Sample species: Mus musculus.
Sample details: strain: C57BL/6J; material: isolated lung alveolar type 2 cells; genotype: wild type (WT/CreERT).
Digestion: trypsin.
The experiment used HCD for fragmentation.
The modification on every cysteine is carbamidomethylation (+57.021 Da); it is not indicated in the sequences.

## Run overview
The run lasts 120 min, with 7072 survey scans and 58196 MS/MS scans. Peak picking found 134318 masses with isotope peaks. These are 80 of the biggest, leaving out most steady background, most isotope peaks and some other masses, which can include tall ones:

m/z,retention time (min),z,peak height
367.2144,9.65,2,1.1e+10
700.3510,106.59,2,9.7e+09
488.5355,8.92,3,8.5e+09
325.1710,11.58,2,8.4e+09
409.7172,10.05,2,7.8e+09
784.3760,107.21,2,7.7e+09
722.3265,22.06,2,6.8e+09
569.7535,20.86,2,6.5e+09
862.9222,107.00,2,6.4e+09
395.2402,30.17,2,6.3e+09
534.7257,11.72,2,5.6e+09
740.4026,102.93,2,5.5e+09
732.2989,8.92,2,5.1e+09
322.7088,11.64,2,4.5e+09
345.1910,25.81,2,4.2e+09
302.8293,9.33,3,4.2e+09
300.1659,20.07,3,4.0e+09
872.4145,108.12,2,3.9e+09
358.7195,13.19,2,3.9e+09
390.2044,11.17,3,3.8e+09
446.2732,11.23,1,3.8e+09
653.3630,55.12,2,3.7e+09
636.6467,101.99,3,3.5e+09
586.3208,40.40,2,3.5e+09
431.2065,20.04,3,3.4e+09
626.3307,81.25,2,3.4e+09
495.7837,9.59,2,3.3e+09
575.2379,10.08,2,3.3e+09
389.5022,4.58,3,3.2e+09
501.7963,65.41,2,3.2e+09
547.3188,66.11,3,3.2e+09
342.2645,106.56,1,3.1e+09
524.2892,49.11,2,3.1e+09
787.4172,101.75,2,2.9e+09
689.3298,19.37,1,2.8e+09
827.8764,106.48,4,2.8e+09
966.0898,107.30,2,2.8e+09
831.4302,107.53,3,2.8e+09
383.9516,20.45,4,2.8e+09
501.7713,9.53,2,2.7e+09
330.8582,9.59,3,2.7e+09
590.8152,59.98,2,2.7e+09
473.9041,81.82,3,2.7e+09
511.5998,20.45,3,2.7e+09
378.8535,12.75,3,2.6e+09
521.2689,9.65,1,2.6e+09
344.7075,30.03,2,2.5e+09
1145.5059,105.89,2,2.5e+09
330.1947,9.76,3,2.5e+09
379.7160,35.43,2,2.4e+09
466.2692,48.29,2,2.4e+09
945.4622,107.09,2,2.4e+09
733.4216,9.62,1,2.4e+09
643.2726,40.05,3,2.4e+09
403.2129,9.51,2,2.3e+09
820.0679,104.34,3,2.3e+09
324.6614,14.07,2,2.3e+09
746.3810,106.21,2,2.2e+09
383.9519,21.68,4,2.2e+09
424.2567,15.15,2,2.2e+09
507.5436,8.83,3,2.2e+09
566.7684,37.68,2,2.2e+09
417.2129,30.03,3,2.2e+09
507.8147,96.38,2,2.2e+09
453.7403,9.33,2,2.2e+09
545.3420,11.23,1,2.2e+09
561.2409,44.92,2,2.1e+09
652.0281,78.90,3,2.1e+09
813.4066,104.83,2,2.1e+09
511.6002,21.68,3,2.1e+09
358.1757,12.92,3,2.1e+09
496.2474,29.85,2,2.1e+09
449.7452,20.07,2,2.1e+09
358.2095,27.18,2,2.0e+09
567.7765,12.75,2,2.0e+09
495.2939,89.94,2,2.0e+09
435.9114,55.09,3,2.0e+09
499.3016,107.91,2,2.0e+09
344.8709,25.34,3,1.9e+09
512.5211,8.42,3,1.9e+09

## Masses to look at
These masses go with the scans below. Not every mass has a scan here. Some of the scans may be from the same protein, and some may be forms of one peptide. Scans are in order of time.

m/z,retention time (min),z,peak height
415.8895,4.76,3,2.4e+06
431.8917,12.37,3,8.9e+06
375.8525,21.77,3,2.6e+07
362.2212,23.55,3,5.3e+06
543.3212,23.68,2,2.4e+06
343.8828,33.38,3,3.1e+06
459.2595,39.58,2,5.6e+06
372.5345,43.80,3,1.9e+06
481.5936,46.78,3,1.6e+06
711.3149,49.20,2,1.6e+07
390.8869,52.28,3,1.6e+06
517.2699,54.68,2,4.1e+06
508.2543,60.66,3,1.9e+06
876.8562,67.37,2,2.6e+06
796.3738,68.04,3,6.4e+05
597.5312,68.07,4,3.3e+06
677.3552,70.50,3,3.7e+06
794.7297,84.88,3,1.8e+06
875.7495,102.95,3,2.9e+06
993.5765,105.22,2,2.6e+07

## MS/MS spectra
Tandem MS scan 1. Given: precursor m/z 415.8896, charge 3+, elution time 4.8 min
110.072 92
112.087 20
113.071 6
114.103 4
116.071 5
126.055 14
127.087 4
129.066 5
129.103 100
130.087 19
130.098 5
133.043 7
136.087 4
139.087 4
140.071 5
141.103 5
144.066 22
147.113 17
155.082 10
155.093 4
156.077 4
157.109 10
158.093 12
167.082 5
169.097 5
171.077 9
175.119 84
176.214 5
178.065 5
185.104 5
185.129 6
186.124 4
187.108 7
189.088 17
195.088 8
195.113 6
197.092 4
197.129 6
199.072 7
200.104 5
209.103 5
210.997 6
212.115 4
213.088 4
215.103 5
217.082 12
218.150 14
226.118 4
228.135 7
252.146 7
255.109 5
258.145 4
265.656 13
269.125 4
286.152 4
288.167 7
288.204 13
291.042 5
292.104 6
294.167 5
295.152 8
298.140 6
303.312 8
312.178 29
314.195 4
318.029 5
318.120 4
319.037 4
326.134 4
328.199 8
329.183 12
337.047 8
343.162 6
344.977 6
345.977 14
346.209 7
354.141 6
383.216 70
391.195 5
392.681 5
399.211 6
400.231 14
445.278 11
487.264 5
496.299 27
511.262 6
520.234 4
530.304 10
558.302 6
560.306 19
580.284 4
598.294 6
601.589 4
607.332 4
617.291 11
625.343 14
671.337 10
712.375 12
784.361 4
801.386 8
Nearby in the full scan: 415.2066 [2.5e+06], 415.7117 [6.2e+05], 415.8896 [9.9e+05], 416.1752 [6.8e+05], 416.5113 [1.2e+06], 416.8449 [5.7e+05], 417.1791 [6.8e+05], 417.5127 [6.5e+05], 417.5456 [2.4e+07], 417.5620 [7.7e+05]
Top candidate: RKDSAQDVQAK, probability 0.90
Source protein: Protein flightless-1 homolog (Flii, Q9JJ28)
Fragment assignments: 112.087 is Imm-R-NH3, 129.103 is y1-H2O, 130.087 is y1-NH3, 147.113 is y1, 218.150 is y2, 328.199 is y3-H2O, 329.183 is y3-NH3, 346.209 is y3, 392.681 is b7-NH3(2+), 400.231 is b3, 445.278 is y4, 487.264 is b4, 530.304 is a5, 558.302 is b5, 560.306 is y5, 671.337 is y6-NH3, 784.361 is b7-NH3, 801.386 is b7

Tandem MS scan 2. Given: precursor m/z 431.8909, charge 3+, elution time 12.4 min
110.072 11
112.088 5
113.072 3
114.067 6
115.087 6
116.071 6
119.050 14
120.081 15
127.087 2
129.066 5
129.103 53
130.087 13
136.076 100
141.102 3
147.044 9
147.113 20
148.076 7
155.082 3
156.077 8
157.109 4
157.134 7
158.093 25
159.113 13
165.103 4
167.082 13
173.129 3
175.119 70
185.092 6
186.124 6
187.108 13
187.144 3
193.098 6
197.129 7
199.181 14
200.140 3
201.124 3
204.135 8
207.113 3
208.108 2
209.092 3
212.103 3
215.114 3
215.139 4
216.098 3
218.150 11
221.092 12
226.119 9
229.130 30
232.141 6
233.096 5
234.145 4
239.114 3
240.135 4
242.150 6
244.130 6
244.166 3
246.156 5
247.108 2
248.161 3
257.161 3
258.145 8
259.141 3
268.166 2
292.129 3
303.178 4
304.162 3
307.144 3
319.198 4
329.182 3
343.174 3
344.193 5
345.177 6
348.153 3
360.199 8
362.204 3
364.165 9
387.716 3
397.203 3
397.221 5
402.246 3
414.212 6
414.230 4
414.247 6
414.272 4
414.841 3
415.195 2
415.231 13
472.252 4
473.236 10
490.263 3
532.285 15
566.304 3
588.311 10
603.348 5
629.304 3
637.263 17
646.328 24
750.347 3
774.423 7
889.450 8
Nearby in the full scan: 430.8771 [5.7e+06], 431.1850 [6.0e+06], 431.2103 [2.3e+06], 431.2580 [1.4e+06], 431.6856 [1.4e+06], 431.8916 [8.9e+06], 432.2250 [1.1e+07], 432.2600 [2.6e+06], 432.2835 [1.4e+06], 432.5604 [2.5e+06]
Top candidate: YGALDKNTAQGR, probability 0.99
Source protein: Dehydrogenase/reductase SDR family member 7B (Dhrs7b, Q99J47)
Fragment assignments: 112.088 is Imm-R-NH3, 136.076 is Imm-Y, 157.109 is y1-H2O, 158.093 is y1-NH3, 175.119 is y1, 193.098 is a2, 215.114 is y2-NH3, 221.092 is b2, 232.141 is y2, 242.150 is internal GAL, 292.129 is b3, 343.174 is y3-NH3, 344.193 is internal KNT, 360.199 is y3, 387.716 is y7(2+), 414.212 is y4-NH3, 415.195 is internal NTAQ, 415.231 is internal KNTA, 532.285 is y5, 629.304 is y6-NH3, 646.328 is y6, 774.423 is y7, 889.450 is y8

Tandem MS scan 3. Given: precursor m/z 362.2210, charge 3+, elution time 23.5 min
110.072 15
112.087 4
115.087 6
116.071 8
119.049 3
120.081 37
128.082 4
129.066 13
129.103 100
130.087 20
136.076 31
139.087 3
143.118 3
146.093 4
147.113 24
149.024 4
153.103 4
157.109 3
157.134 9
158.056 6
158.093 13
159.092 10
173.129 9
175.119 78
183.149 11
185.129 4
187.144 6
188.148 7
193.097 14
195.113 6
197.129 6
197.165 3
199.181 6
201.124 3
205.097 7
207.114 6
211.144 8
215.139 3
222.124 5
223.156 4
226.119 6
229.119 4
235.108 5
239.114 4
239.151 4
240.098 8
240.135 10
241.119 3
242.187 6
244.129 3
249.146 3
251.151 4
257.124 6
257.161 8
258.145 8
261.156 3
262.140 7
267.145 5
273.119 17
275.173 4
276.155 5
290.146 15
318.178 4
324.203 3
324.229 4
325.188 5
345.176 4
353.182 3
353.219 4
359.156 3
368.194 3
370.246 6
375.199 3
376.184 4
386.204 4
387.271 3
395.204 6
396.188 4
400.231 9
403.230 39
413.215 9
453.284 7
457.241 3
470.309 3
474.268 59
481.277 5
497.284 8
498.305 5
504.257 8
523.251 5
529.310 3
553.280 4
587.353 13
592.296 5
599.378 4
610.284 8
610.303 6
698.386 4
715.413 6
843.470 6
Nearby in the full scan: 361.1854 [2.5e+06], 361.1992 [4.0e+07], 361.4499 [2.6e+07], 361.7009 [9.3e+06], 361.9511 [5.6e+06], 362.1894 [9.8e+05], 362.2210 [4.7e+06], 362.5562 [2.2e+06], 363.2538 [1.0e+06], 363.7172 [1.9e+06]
Top candidate: IKQQIALDR, probability 0.98
Source protein: UBX domain-containing protein 4 (Ubxn4, Q8VCH8)
Fragment assignments: 112.087 is Imm-R-NH3, 157.109 is y1-H2O, 158.093 is y1-NH3, 175.119 is y1, 242.187 is b2, 273.119 is y2-NH3, 290.146 is y2, 353.219 is b3-NH3, 370.246 is b3, 386.204 is y3-NH3, 403.230 is y3, 457.241 is y4-NH3, 470.309 is a4, 474.268 is y4, 481.277 is b4-NH3, 498.305 is b4, 587.353 is y5, 698.386 is y6-NH3, 715.413 is y6, 843.470 is y7

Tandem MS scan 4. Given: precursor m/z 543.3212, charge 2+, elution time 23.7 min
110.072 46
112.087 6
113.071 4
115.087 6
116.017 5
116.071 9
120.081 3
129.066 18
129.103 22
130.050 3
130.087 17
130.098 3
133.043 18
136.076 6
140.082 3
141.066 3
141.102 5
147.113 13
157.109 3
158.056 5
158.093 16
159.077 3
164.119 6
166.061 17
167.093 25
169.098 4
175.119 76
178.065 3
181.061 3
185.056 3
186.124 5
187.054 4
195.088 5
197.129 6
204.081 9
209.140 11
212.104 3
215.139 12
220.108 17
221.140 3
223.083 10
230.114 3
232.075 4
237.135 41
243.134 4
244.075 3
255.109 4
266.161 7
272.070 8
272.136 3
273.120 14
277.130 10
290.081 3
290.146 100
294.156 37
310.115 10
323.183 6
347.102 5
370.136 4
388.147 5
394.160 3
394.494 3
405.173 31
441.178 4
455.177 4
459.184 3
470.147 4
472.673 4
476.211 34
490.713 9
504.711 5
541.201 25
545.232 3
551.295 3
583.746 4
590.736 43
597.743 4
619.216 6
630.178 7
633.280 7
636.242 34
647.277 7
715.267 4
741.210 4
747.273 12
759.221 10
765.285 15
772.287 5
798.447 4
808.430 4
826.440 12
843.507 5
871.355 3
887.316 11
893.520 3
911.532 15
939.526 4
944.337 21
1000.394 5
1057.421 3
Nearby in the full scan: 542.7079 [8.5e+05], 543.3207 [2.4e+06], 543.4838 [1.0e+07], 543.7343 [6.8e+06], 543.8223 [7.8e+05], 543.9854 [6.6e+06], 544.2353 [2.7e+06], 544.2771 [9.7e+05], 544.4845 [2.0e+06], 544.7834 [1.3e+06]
Top candidate: EIIREQGLK, probability 0.85
Source protein: Tricarboxylate transport protein, mitochondrial (Slc25a1, Q8JZU2)
Fragment assignments: 112.087 is Imm-R-NH3, 129.103 is y1-H2O, 130.087 is y1-NH3, 147.113 is y1, 215.139 is a2, 243.134 is b2, 798.447 is a7, 808.430 is b7-H2O, 826.440 is b7, 843.507 is y7, 911.532 is a8, 939.526 is b8

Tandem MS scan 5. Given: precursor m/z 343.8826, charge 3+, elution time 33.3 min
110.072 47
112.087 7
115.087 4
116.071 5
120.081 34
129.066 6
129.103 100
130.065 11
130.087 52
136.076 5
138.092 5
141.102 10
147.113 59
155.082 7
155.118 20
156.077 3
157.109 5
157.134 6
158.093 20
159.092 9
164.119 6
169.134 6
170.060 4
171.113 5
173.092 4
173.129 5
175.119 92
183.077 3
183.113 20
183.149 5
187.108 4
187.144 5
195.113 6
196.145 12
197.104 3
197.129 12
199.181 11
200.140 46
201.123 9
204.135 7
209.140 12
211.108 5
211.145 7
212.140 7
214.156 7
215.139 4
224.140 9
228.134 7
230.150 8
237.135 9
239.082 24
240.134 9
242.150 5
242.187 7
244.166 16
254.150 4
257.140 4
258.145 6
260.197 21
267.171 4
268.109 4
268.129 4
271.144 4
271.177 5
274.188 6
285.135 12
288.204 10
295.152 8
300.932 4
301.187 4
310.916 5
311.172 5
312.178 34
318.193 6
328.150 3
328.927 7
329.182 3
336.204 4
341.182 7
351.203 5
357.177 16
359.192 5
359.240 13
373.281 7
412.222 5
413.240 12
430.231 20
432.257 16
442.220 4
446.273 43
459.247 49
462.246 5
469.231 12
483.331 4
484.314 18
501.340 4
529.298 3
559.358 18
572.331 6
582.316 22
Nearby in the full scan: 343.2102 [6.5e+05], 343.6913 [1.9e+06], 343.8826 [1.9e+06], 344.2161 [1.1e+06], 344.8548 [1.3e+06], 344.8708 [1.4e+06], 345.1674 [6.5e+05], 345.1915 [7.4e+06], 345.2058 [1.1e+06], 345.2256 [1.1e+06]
Top candidate: TKEAVQLLK, probability 0.99
Source protein: Large ribosomal subunit protein uL4 (Rpl4, Q9D8E6)
Fragment assignments: 129.103 is y1-H2O, 130.087 is y1-NH3, 147.113 is y1, 187.144 is y3(2+), 212.140 is b2-H2O, 230.150 is b2, 242.187 is y2-H2O, 260.197 is y2, 329.182 is b6(2+), 341.182 is b3-H2O, 359.192 is b3, 373.281 is y3, 412.222 is b4-H2O, 430.231 is b4, 483.331 is y4-H2O, 484.314 is y4-NH3, 501.340 is y4, 529.298 is b5

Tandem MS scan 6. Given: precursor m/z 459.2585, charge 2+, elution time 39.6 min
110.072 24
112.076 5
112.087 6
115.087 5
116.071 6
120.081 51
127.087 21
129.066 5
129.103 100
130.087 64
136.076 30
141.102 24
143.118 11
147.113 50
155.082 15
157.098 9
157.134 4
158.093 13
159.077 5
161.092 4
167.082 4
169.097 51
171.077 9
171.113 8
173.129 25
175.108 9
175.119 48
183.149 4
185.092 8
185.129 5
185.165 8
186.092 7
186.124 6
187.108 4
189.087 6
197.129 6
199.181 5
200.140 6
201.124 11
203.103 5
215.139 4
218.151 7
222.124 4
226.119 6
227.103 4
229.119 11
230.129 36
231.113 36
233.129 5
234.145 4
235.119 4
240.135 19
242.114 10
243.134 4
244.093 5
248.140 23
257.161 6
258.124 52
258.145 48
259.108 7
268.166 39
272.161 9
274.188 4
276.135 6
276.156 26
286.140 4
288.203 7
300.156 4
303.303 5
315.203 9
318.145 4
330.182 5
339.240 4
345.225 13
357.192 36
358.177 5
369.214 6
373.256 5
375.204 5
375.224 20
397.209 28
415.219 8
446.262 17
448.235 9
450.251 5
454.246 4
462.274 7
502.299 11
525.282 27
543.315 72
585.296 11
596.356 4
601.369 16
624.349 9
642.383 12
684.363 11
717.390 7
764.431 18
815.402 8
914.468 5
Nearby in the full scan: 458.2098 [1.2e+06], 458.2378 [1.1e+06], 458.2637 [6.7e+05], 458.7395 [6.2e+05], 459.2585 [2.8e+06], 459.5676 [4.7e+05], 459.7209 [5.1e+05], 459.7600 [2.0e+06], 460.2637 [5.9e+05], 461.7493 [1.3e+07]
Top candidate: QFVPAVEK, probability 0.99
Source protein: Elongation factor G, mitochondrial (Gfm1, Q8K0D5)
Fragment assignments: 120.081 is Imm-F, 129.103 is y1-H2O, 130.087 is y1-NH3, 147.113 is y1, 248.140 is a2, 258.124 is b2-H2O, 258.145 is y2-H2O, 259.108 is b2-NH3, 268.166 is internal VPA, 272.161 is y5(2+), 276.135 is b2, 276.156 is y2, 300.156 is internal AVE, 357.192 is b3-H2O, 358.177 is b3-NH3, 375.204 is b3, 375.224 is y3, 397.209 is internal PAVE, 446.262 is y4, 450.251 is prec-H2O(2+), 454.246 is b4-H2O, 525.282 is b5-H2O, 543.315 is y5, 624.349 is b6-H2O, 642.383 is y6

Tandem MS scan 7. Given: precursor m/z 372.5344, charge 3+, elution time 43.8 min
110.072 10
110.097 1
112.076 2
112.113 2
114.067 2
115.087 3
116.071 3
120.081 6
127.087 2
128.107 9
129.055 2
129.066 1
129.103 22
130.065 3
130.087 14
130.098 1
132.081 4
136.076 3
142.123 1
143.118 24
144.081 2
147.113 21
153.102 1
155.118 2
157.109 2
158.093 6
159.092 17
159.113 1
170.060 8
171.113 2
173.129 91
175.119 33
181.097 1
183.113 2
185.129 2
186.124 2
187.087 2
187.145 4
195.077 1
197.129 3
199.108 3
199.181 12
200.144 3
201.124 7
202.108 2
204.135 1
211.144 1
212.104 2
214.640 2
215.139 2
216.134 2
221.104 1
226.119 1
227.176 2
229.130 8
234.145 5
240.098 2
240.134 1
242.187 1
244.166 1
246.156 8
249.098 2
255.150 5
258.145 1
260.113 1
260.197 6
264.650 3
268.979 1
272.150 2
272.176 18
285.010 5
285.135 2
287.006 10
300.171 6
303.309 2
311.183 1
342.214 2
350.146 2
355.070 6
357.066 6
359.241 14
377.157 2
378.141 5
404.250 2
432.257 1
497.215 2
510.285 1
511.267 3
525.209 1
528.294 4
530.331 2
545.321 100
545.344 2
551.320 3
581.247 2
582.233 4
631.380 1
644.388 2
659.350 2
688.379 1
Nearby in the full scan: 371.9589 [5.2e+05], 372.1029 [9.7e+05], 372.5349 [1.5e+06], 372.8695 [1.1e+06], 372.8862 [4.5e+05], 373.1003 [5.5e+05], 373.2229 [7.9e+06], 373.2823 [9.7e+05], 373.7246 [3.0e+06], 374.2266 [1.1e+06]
Top candidate: no reliable match

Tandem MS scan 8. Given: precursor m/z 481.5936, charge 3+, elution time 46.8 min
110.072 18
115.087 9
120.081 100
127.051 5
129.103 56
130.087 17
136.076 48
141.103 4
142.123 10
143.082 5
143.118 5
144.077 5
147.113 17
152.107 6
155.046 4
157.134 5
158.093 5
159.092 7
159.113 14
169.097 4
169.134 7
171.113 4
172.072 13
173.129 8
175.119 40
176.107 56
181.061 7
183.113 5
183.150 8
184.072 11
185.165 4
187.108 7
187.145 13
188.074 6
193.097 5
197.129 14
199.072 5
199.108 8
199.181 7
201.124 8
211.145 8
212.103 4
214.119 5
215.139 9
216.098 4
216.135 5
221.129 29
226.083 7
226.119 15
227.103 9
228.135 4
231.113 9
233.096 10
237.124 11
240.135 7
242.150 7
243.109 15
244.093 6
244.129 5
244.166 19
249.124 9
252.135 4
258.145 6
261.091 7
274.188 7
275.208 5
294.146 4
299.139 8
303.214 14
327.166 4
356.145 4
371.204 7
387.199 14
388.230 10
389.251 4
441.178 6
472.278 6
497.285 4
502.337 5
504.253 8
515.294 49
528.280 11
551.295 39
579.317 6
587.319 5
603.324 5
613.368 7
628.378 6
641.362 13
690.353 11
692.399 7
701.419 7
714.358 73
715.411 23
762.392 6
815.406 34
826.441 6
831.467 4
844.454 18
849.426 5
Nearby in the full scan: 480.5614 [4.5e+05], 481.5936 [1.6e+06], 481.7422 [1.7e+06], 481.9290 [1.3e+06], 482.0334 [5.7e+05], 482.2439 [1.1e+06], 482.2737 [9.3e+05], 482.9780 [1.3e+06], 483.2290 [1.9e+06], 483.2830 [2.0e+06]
Top candidate: NGALGSVESLPDRK, probability 0.99
Source protein: Selenocysteine lyase (Scly, Q9JLI6)
Fragment assignments: 129.103 is y1-H2O, 130.087 is y1-NH3, 144.077 is a2, 147.113 is y1, 155.046 is b2-NH3, 172.072 is b2, 226.083 is b3-NH3, 243.109 is b3, 303.214 is y2, 497.285 is y4-H2O, 515.294 is y4, 628.378 is y5, 715.411 is y6, 826.441 is y7-H2O, 844.454 is y7
Looks chimeric with: FTYYNVR (2+), giving 175.119 is y1, 249.124 is b2, 274.188 is y2, 388.230 is y3, 551.295 is y4, 714.358 is y5, 815.406 is y6

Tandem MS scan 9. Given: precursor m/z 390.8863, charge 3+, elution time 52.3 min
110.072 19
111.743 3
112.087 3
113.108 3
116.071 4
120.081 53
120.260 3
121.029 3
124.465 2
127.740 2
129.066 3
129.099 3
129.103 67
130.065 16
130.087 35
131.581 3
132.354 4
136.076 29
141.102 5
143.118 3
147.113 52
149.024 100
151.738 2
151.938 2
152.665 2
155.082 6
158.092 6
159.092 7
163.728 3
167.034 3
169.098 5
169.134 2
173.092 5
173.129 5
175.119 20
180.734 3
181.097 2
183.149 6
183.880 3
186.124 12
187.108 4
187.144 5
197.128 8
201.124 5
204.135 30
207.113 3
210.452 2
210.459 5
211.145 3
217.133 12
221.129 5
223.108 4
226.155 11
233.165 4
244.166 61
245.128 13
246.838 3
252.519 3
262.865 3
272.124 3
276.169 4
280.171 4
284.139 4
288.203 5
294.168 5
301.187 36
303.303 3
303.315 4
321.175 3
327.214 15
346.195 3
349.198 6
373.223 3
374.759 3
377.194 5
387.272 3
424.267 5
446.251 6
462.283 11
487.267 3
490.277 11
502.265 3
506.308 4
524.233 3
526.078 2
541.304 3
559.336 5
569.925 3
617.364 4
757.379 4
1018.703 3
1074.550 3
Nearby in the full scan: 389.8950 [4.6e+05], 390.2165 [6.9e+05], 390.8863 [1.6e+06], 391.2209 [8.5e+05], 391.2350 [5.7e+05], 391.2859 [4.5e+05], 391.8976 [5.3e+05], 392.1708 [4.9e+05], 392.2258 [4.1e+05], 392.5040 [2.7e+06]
Top candidate: LGRYPPWPGK, probability 0.95
Source protein: Cytokine-like nuclear factor N-PAC (Glyr1, Q922P9)
Fragment assignments: 112.087 is Imm-R-NH3, 129.103 is y1-H2O, 130.087 is y1-NH3, 136.076 is Imm-Y, 143.118 is a2, 147.113 is y1, 159.092 is Imm-W, 186.124 is y2-H2O, 187.108 is y2-NH3, 204.135 is y2, 294.168 is b5(2+), 301.187 is y3, 327.214 is b3, 377.194 is internal GRY, 462.283 is a4, 487.267 is y4, 490.277 is b4

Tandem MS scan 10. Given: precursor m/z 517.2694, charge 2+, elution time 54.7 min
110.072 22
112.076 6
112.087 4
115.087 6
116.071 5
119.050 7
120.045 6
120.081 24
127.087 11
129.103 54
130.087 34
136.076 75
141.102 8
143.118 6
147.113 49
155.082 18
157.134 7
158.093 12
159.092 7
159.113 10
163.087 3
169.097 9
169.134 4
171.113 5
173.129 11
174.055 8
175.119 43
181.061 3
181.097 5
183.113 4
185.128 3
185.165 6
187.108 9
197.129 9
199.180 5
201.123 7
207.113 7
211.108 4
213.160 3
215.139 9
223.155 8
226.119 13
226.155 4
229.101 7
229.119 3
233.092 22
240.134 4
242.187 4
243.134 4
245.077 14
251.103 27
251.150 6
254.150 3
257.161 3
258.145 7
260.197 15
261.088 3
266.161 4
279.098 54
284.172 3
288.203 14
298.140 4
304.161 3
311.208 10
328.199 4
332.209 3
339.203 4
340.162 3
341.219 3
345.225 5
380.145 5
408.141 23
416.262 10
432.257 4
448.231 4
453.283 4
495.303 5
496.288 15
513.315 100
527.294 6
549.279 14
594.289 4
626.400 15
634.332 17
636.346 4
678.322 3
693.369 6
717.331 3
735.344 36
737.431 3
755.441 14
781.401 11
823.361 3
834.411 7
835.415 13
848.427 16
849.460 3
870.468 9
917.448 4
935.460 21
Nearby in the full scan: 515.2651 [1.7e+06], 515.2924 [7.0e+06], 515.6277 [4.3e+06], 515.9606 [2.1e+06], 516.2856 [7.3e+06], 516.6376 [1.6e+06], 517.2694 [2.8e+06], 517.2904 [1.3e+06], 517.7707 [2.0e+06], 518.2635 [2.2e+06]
Top candidate: YDEIPAGLR, probability 0.99
Source protein: Elongation factor G, mitochondrial (Gfm1, Q8K0D5)
Fragment assignments: 112.087 is Imm-R-NH3, 136.076 is Imm-Y, 158.093 is y1-NH3, 175.119 is y1, 226.119 is internal PAG, 251.103 is a2, 257.161 is y5(2+), 261.088 is b2-H2O, 279.098 is b2, 288.203 is y2, 328.199 is y3-NH3, 339.203 is internal IPAG, 345.225 is y3, 380.145 is a3, 408.141 is b3, 416.262 is y4, 496.288 is y5-NH3, 513.315 is y5, 626.400 is y6, 737.431 is y7-H2O, 755.441 is y7, 870.468 is y8

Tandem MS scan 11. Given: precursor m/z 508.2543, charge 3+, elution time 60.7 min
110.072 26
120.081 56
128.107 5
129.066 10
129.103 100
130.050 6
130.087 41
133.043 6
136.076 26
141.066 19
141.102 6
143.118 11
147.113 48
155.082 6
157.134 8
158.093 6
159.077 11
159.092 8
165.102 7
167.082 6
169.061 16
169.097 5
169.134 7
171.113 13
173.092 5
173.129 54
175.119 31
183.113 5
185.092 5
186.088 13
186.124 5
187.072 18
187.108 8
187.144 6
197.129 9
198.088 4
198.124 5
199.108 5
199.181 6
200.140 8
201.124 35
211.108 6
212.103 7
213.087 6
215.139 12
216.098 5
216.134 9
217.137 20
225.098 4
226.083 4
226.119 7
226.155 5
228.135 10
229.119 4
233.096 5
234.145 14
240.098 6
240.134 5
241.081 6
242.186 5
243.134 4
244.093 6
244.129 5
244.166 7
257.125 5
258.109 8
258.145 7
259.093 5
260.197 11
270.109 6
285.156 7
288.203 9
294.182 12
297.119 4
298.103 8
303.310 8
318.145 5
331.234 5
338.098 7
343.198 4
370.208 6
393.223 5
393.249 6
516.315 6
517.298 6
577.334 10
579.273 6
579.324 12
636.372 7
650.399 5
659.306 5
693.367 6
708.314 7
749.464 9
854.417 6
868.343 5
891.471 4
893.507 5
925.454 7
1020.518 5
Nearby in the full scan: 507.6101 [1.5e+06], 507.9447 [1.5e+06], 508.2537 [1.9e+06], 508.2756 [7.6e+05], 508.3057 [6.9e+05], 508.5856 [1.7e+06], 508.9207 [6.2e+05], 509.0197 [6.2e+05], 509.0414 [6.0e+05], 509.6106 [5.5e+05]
Top candidate: EGEQDAGSLKDVFK, probability 0.99
Source protein: Zinc finger CCCH domain-containing protein 4 (Zc3h4, Q6ZPZ3)
Fragment assignments: 120.081 is Imm-F, 129.103 is y1-H2O, 130.087 is y1-NH3, 147.113 is y1, 159.077 is a2, 169.061 is b2-H2O, 187.072 is b2, 197.129 is y3(2+), 198.088 is internal AGS-H2O, 216.098 is internal AGS, 240.134 is internal GSL-H2O, 244.093 is internal DAG, 258.145 is internal GSL, 294.182 is y2, 298.103 is b3-H2O, 343.198 is internal KDV, 393.249 is y3, 636.372 is y5, 893.507 is y8

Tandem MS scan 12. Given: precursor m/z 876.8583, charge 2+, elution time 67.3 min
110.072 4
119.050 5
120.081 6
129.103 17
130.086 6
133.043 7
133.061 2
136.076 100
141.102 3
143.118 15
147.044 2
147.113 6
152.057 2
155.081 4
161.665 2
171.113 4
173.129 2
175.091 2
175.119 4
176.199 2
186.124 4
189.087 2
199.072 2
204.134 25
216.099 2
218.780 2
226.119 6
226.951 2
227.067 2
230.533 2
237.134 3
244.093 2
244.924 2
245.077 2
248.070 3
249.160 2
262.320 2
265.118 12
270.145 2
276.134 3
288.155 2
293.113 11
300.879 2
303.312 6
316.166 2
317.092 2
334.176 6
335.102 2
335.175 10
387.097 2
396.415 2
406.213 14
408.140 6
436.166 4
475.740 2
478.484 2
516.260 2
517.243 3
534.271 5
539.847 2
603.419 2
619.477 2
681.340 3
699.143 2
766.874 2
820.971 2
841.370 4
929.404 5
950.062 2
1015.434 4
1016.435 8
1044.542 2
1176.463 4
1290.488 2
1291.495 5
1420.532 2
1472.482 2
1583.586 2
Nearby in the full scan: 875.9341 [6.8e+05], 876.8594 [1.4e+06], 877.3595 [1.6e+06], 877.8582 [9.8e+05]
Top candidate: GLYEDCSSCFQAMGK, probability 0.99
Source protein: Cytokine-like nuclear factor N-PAC (Glyr1, Q922P9)
Fragment assignments: 120.081 is Imm-F, 129.103 is y1-H2O, 130.086 is y1-NH3, 133.043 is Imm-C(cam), 136.076 is Imm-Y, 143.118 is a2, 147.113 is y1, 171.113 is b2, 186.124 is y2-H2O, 204.134 is y2, 227.067 is internal ED-H2O, 245.077 is internal ED, 248.070 is internal CS, 265.118 is internal YE-CO, 276.134 is internal FQ, 293.113 is internal YE, 316.166 is b3-H2O, 317.092 is internal CSS-H2O, 334.176 is b3, 335.102 is internal CSS, 335.175 is y3, 406.213 is y4, 408.140 is internal YED, 436.166 is internal CFQ, 517.243 is y5-NH3, 534.271 is y5, 681.340 is y6, 841.370 is y7, 1015.434 is y9, 1290.488 is y11

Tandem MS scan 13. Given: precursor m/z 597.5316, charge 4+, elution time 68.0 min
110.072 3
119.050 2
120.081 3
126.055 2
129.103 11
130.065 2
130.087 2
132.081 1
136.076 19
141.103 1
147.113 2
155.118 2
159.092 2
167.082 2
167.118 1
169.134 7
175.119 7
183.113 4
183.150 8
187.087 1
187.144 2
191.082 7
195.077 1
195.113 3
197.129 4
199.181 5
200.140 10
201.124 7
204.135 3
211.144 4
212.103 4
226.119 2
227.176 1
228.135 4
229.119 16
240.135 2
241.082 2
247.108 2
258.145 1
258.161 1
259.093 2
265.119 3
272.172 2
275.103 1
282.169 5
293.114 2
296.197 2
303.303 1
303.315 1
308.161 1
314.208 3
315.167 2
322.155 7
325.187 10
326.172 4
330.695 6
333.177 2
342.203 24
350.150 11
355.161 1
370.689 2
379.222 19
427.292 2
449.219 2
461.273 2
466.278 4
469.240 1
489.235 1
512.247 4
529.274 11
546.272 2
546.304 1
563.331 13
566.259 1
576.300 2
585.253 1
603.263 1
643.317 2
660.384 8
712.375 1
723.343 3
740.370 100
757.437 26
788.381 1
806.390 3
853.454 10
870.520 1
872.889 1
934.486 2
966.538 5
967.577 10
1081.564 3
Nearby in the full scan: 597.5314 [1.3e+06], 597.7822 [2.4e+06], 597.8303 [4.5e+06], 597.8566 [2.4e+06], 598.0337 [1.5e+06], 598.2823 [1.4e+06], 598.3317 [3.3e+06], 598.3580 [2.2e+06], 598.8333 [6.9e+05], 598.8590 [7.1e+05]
Top candidate: YWVPVEYEEEEKTEDKEGK, probability 0.90
Source protein: Protein flightless-1 homolog (Flii, Q9JJ28)
Fragment assignments: 129.103 is y1-H2O, 130.087 is y1-NH3, 136.076 is Imm-Y, 147.113 is y1, 159.092 is Imm-W, 204.135 is y2, 315.167 is y3-H2O, 322.155 is a2, 333.177 is y3, 350.150 is b2, 449.219 is b3, 461.273 is y4, 546.272 is b4, 576.300 is y5, 788.381 is y7-H2O, 806.390 is y7, 934.486 is y8
Looks chimeric with: NLPLPPPPPPR (2+), giving 175.119 is y1, 228.135 is b2, 272.172 is y2, 325.187 is b3, 466.278 is y4, 563.331 is y5, 660.384 is y6, 757.437 is y7, 870.520 is y8, 967.577 is y9

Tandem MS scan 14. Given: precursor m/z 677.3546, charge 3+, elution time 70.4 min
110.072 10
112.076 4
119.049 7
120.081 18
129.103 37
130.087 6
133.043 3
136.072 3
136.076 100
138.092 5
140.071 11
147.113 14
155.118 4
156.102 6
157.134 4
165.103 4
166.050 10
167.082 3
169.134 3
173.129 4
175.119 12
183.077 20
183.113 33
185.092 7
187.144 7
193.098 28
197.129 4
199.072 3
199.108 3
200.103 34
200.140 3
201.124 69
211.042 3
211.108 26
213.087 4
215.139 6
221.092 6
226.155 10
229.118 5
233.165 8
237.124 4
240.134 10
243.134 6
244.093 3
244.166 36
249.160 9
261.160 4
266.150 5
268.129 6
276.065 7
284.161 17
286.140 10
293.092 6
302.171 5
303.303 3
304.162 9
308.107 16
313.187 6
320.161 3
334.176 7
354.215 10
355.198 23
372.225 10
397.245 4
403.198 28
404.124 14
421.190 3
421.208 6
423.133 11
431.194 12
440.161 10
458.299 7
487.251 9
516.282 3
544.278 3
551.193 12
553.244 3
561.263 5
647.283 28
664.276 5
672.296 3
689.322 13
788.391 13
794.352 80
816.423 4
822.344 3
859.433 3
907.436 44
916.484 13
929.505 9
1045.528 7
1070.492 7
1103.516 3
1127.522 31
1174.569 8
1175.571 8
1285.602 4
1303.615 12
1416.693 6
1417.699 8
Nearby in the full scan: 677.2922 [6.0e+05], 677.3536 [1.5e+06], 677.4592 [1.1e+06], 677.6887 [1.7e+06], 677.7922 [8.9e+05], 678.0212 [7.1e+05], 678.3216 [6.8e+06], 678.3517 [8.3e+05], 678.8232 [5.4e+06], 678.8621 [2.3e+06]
Top candidate: AQLSTILEEEKVQQEER, probability 0.90
Source protein: Focal adhesion kinase 1 (Ptk2, P34152)
Fragment assignments: 175.119 is y1, 183.077 is b2-NH3, 200.103 is b2, 304.162 is y2, 313.187 is b3, 561.263 is y4, 672.296 is y5-NH3, 689.322 is y5, 788.391 is y6, 859.433 is y14(2+), 916.484 is y7, 1045.528 is y8, 1174.569 is y9, 1175.571 is y9 isotope, 1285.602 is y10-H2O, 1303.615 is y10, 1416.693 is y11, 1417.699 is y11 isotope
Looks chimeric with: EVGYIFCDQPK (2+), giving 147.113 is y1, 229.118 is b2, 244.166 is y2, 286.140 is b3, 372.225 is y3, 487.251 is y4, 647.283 is y5, 794.352 is y6, 907.436 is y7, 1070.492 is y8, 1127.522 is y9

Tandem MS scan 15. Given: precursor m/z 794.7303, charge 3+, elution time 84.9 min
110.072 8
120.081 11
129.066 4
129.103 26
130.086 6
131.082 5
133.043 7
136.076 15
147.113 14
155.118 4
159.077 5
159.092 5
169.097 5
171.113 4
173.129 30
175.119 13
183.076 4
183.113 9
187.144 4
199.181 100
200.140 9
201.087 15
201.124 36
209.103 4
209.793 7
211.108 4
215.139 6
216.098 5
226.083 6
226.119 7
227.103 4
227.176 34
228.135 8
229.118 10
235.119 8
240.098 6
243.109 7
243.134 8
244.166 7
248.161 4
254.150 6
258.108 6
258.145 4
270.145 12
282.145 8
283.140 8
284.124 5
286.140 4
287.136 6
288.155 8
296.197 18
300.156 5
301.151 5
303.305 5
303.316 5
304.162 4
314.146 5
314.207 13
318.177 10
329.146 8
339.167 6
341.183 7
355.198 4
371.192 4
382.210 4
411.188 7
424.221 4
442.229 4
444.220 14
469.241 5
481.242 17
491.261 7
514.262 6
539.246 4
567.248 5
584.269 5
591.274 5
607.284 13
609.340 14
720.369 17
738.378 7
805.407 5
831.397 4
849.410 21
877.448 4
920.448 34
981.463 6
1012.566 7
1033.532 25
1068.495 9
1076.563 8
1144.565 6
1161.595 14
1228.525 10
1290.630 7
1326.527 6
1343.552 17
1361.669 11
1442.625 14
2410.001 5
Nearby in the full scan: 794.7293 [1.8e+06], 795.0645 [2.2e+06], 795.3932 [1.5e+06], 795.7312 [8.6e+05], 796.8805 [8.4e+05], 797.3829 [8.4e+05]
Top candidate: LISLSAQNLVDCSNEEKYGNK, probability 0.99
Source protein: Cathepsin S (Ctss, O70370)
Fragment assignments: 129.103 is y1-H2O, 130.086 is y1-NH3, 131.082 is y2(2+), 133.043 is Imm-C(cam), 136.076 is Imm-Y, 147.113 is y1, 199.181 is a2, 227.176 is b2, 270.145 is internal SLS-H2O, 287.136 is internal SAQ, 288.155 is internal SLS, 296.197 is b3-H2O, 301.151 is y3-NH3, 314.146 is internal AQN, 314.207 is b3, 318.177 is y3, 442.229 is internal NLVD, 481.242 is y4, 609.340 is y5, 720.369 is y6-H2O, 738.378 is y6, 849.410 is y7-H2O, 981.463 is y8, 1068.495 is y9, 1228.525 is y10, 1326.527 is y11-NH3, 1343.552 is y11, 1442.625 is y12

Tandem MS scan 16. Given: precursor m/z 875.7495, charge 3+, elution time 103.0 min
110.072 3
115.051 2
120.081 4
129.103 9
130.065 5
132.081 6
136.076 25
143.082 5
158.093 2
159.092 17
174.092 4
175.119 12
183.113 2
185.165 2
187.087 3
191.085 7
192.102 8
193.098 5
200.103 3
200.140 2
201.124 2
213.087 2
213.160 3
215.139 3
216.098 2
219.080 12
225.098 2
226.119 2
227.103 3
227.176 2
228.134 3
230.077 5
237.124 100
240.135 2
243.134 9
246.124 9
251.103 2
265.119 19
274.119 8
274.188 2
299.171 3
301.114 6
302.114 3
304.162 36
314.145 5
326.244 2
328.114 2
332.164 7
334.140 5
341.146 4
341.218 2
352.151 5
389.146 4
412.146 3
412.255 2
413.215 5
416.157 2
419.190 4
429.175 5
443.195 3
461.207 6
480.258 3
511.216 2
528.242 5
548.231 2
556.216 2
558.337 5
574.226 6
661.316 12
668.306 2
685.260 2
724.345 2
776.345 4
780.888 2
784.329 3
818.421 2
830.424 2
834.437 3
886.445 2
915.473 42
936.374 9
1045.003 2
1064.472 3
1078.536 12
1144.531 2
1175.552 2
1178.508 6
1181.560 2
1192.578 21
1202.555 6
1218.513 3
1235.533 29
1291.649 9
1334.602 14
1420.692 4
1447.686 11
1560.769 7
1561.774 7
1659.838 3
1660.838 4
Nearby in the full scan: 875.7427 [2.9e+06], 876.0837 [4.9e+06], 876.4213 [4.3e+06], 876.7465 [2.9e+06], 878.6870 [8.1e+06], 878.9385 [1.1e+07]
Top candidate: TYSWDNAQVILVGNKCDLEDER, probability 0.99
Source protein: Ras-related protein Rab-3D (Rab3d, P35276)
Fragment assignments: 136.076 is Imm-Y, 158.093 is y1-NH3, 159.092 is Imm-W, 175.119 is y1, 185.165 is internal VI-CO, 200.103 is internal AQ, 200.140 is internal QV-CO, 213.160 is internal VI, 215.139 is internal LE-CO, 227.176 is internal IL, 228.134 is internal QV, 230.077 is internal DN, 237.124 is a2, 243.134 is internal LE, 246.124 is internal SW-CO, 251.103 is internal YS, 265.119 is b2, 274.119 is internal SW, 299.171 is internal AQV, 301.114 is internal DNA, 302.114 is internal WD, 304.162 is y2, 314.145 is internal NAQ, 326.244 is internal VIL, 334.140 is b3-H2O, 341.218 is internal QVI, 352.151 is b3, 389.146 is internal SWD, 412.255 is internal AQVI, 413.215 is internal NAQV, 416.157 is internal WDN, 419.190 is y3, 429.175 is internal DNAQ, 548.231 is y4, 661.316 is y5, 724.345 is y12(2+), 776.345 is y6, 780.888 is y13(2+), 830.424 is y14(2+), 936.374 is y7, 1064.472 is y8, 1178.508 is y9, 1218.513 is y10-NH3, 1235.533 is y10, 1334.602 is y11, 1447.686 is y12, 1560.769 is y13, 1561.774 is b14, 1659.838 is y14, 1660.838 is y14 isotope

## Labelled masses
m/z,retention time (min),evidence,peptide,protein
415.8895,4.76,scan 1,RKDSAQDVQAK,Flii
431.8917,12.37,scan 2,YGALDKNTAQGR,Dhrs7b
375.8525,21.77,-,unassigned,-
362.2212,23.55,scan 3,IKQQIALDR,Ubxn4
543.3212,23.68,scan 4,EIIREQGLK,Slc25a1
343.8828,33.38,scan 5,TKEAVQLLK,Rpl4
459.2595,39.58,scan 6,QFVPAVEK,Gfm1
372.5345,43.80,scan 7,unassigned,-
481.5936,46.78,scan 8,NGALGSVESLPDRK,Scly
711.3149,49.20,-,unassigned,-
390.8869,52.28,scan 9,LGRYPPWPGK,Glyr1
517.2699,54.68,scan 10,YDEIPAGLR,Gfm1
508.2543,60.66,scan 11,EGEQDAGSLKDVFK,Zc3h4
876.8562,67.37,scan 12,GLYEDCSSCFQAMGK,Glyr1
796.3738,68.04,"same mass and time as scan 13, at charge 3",YWVPVEYEEEEKTEDKEGK,Flii
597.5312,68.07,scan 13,YWVPVEYEEEEKTEDKEGK,Flii
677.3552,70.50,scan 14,AQLSTILEEEKVQQEER,Ptk2
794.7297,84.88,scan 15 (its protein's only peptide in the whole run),LISLSAQNLVDCSNEEKYGNK,Ctss (rests on one peptide)
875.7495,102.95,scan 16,TYSWDNAQVILVGNKCDLEDER,Rab3d
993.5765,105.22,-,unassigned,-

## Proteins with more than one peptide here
- Scans 1 and 13: 2 peptides of Protein flightless-1 homolog (Flii, Q9JJ28). These scans cover residues 433-443 and 940-958 of its 1271 residues.
- Scans 6 and 10: 2 peptides of Elongation factor G, mitochondrial (Gfm1, Q8K0D5). These scans cover residues 236-244 and 581-588 of its 751 residues.
- Scans 9 and 12: 2 peptides of Cytokine-like nuclear factor N-PAC (Glyr1, Q922P9). These scans cover residues 16-25 and 401-415 of its 546 residues.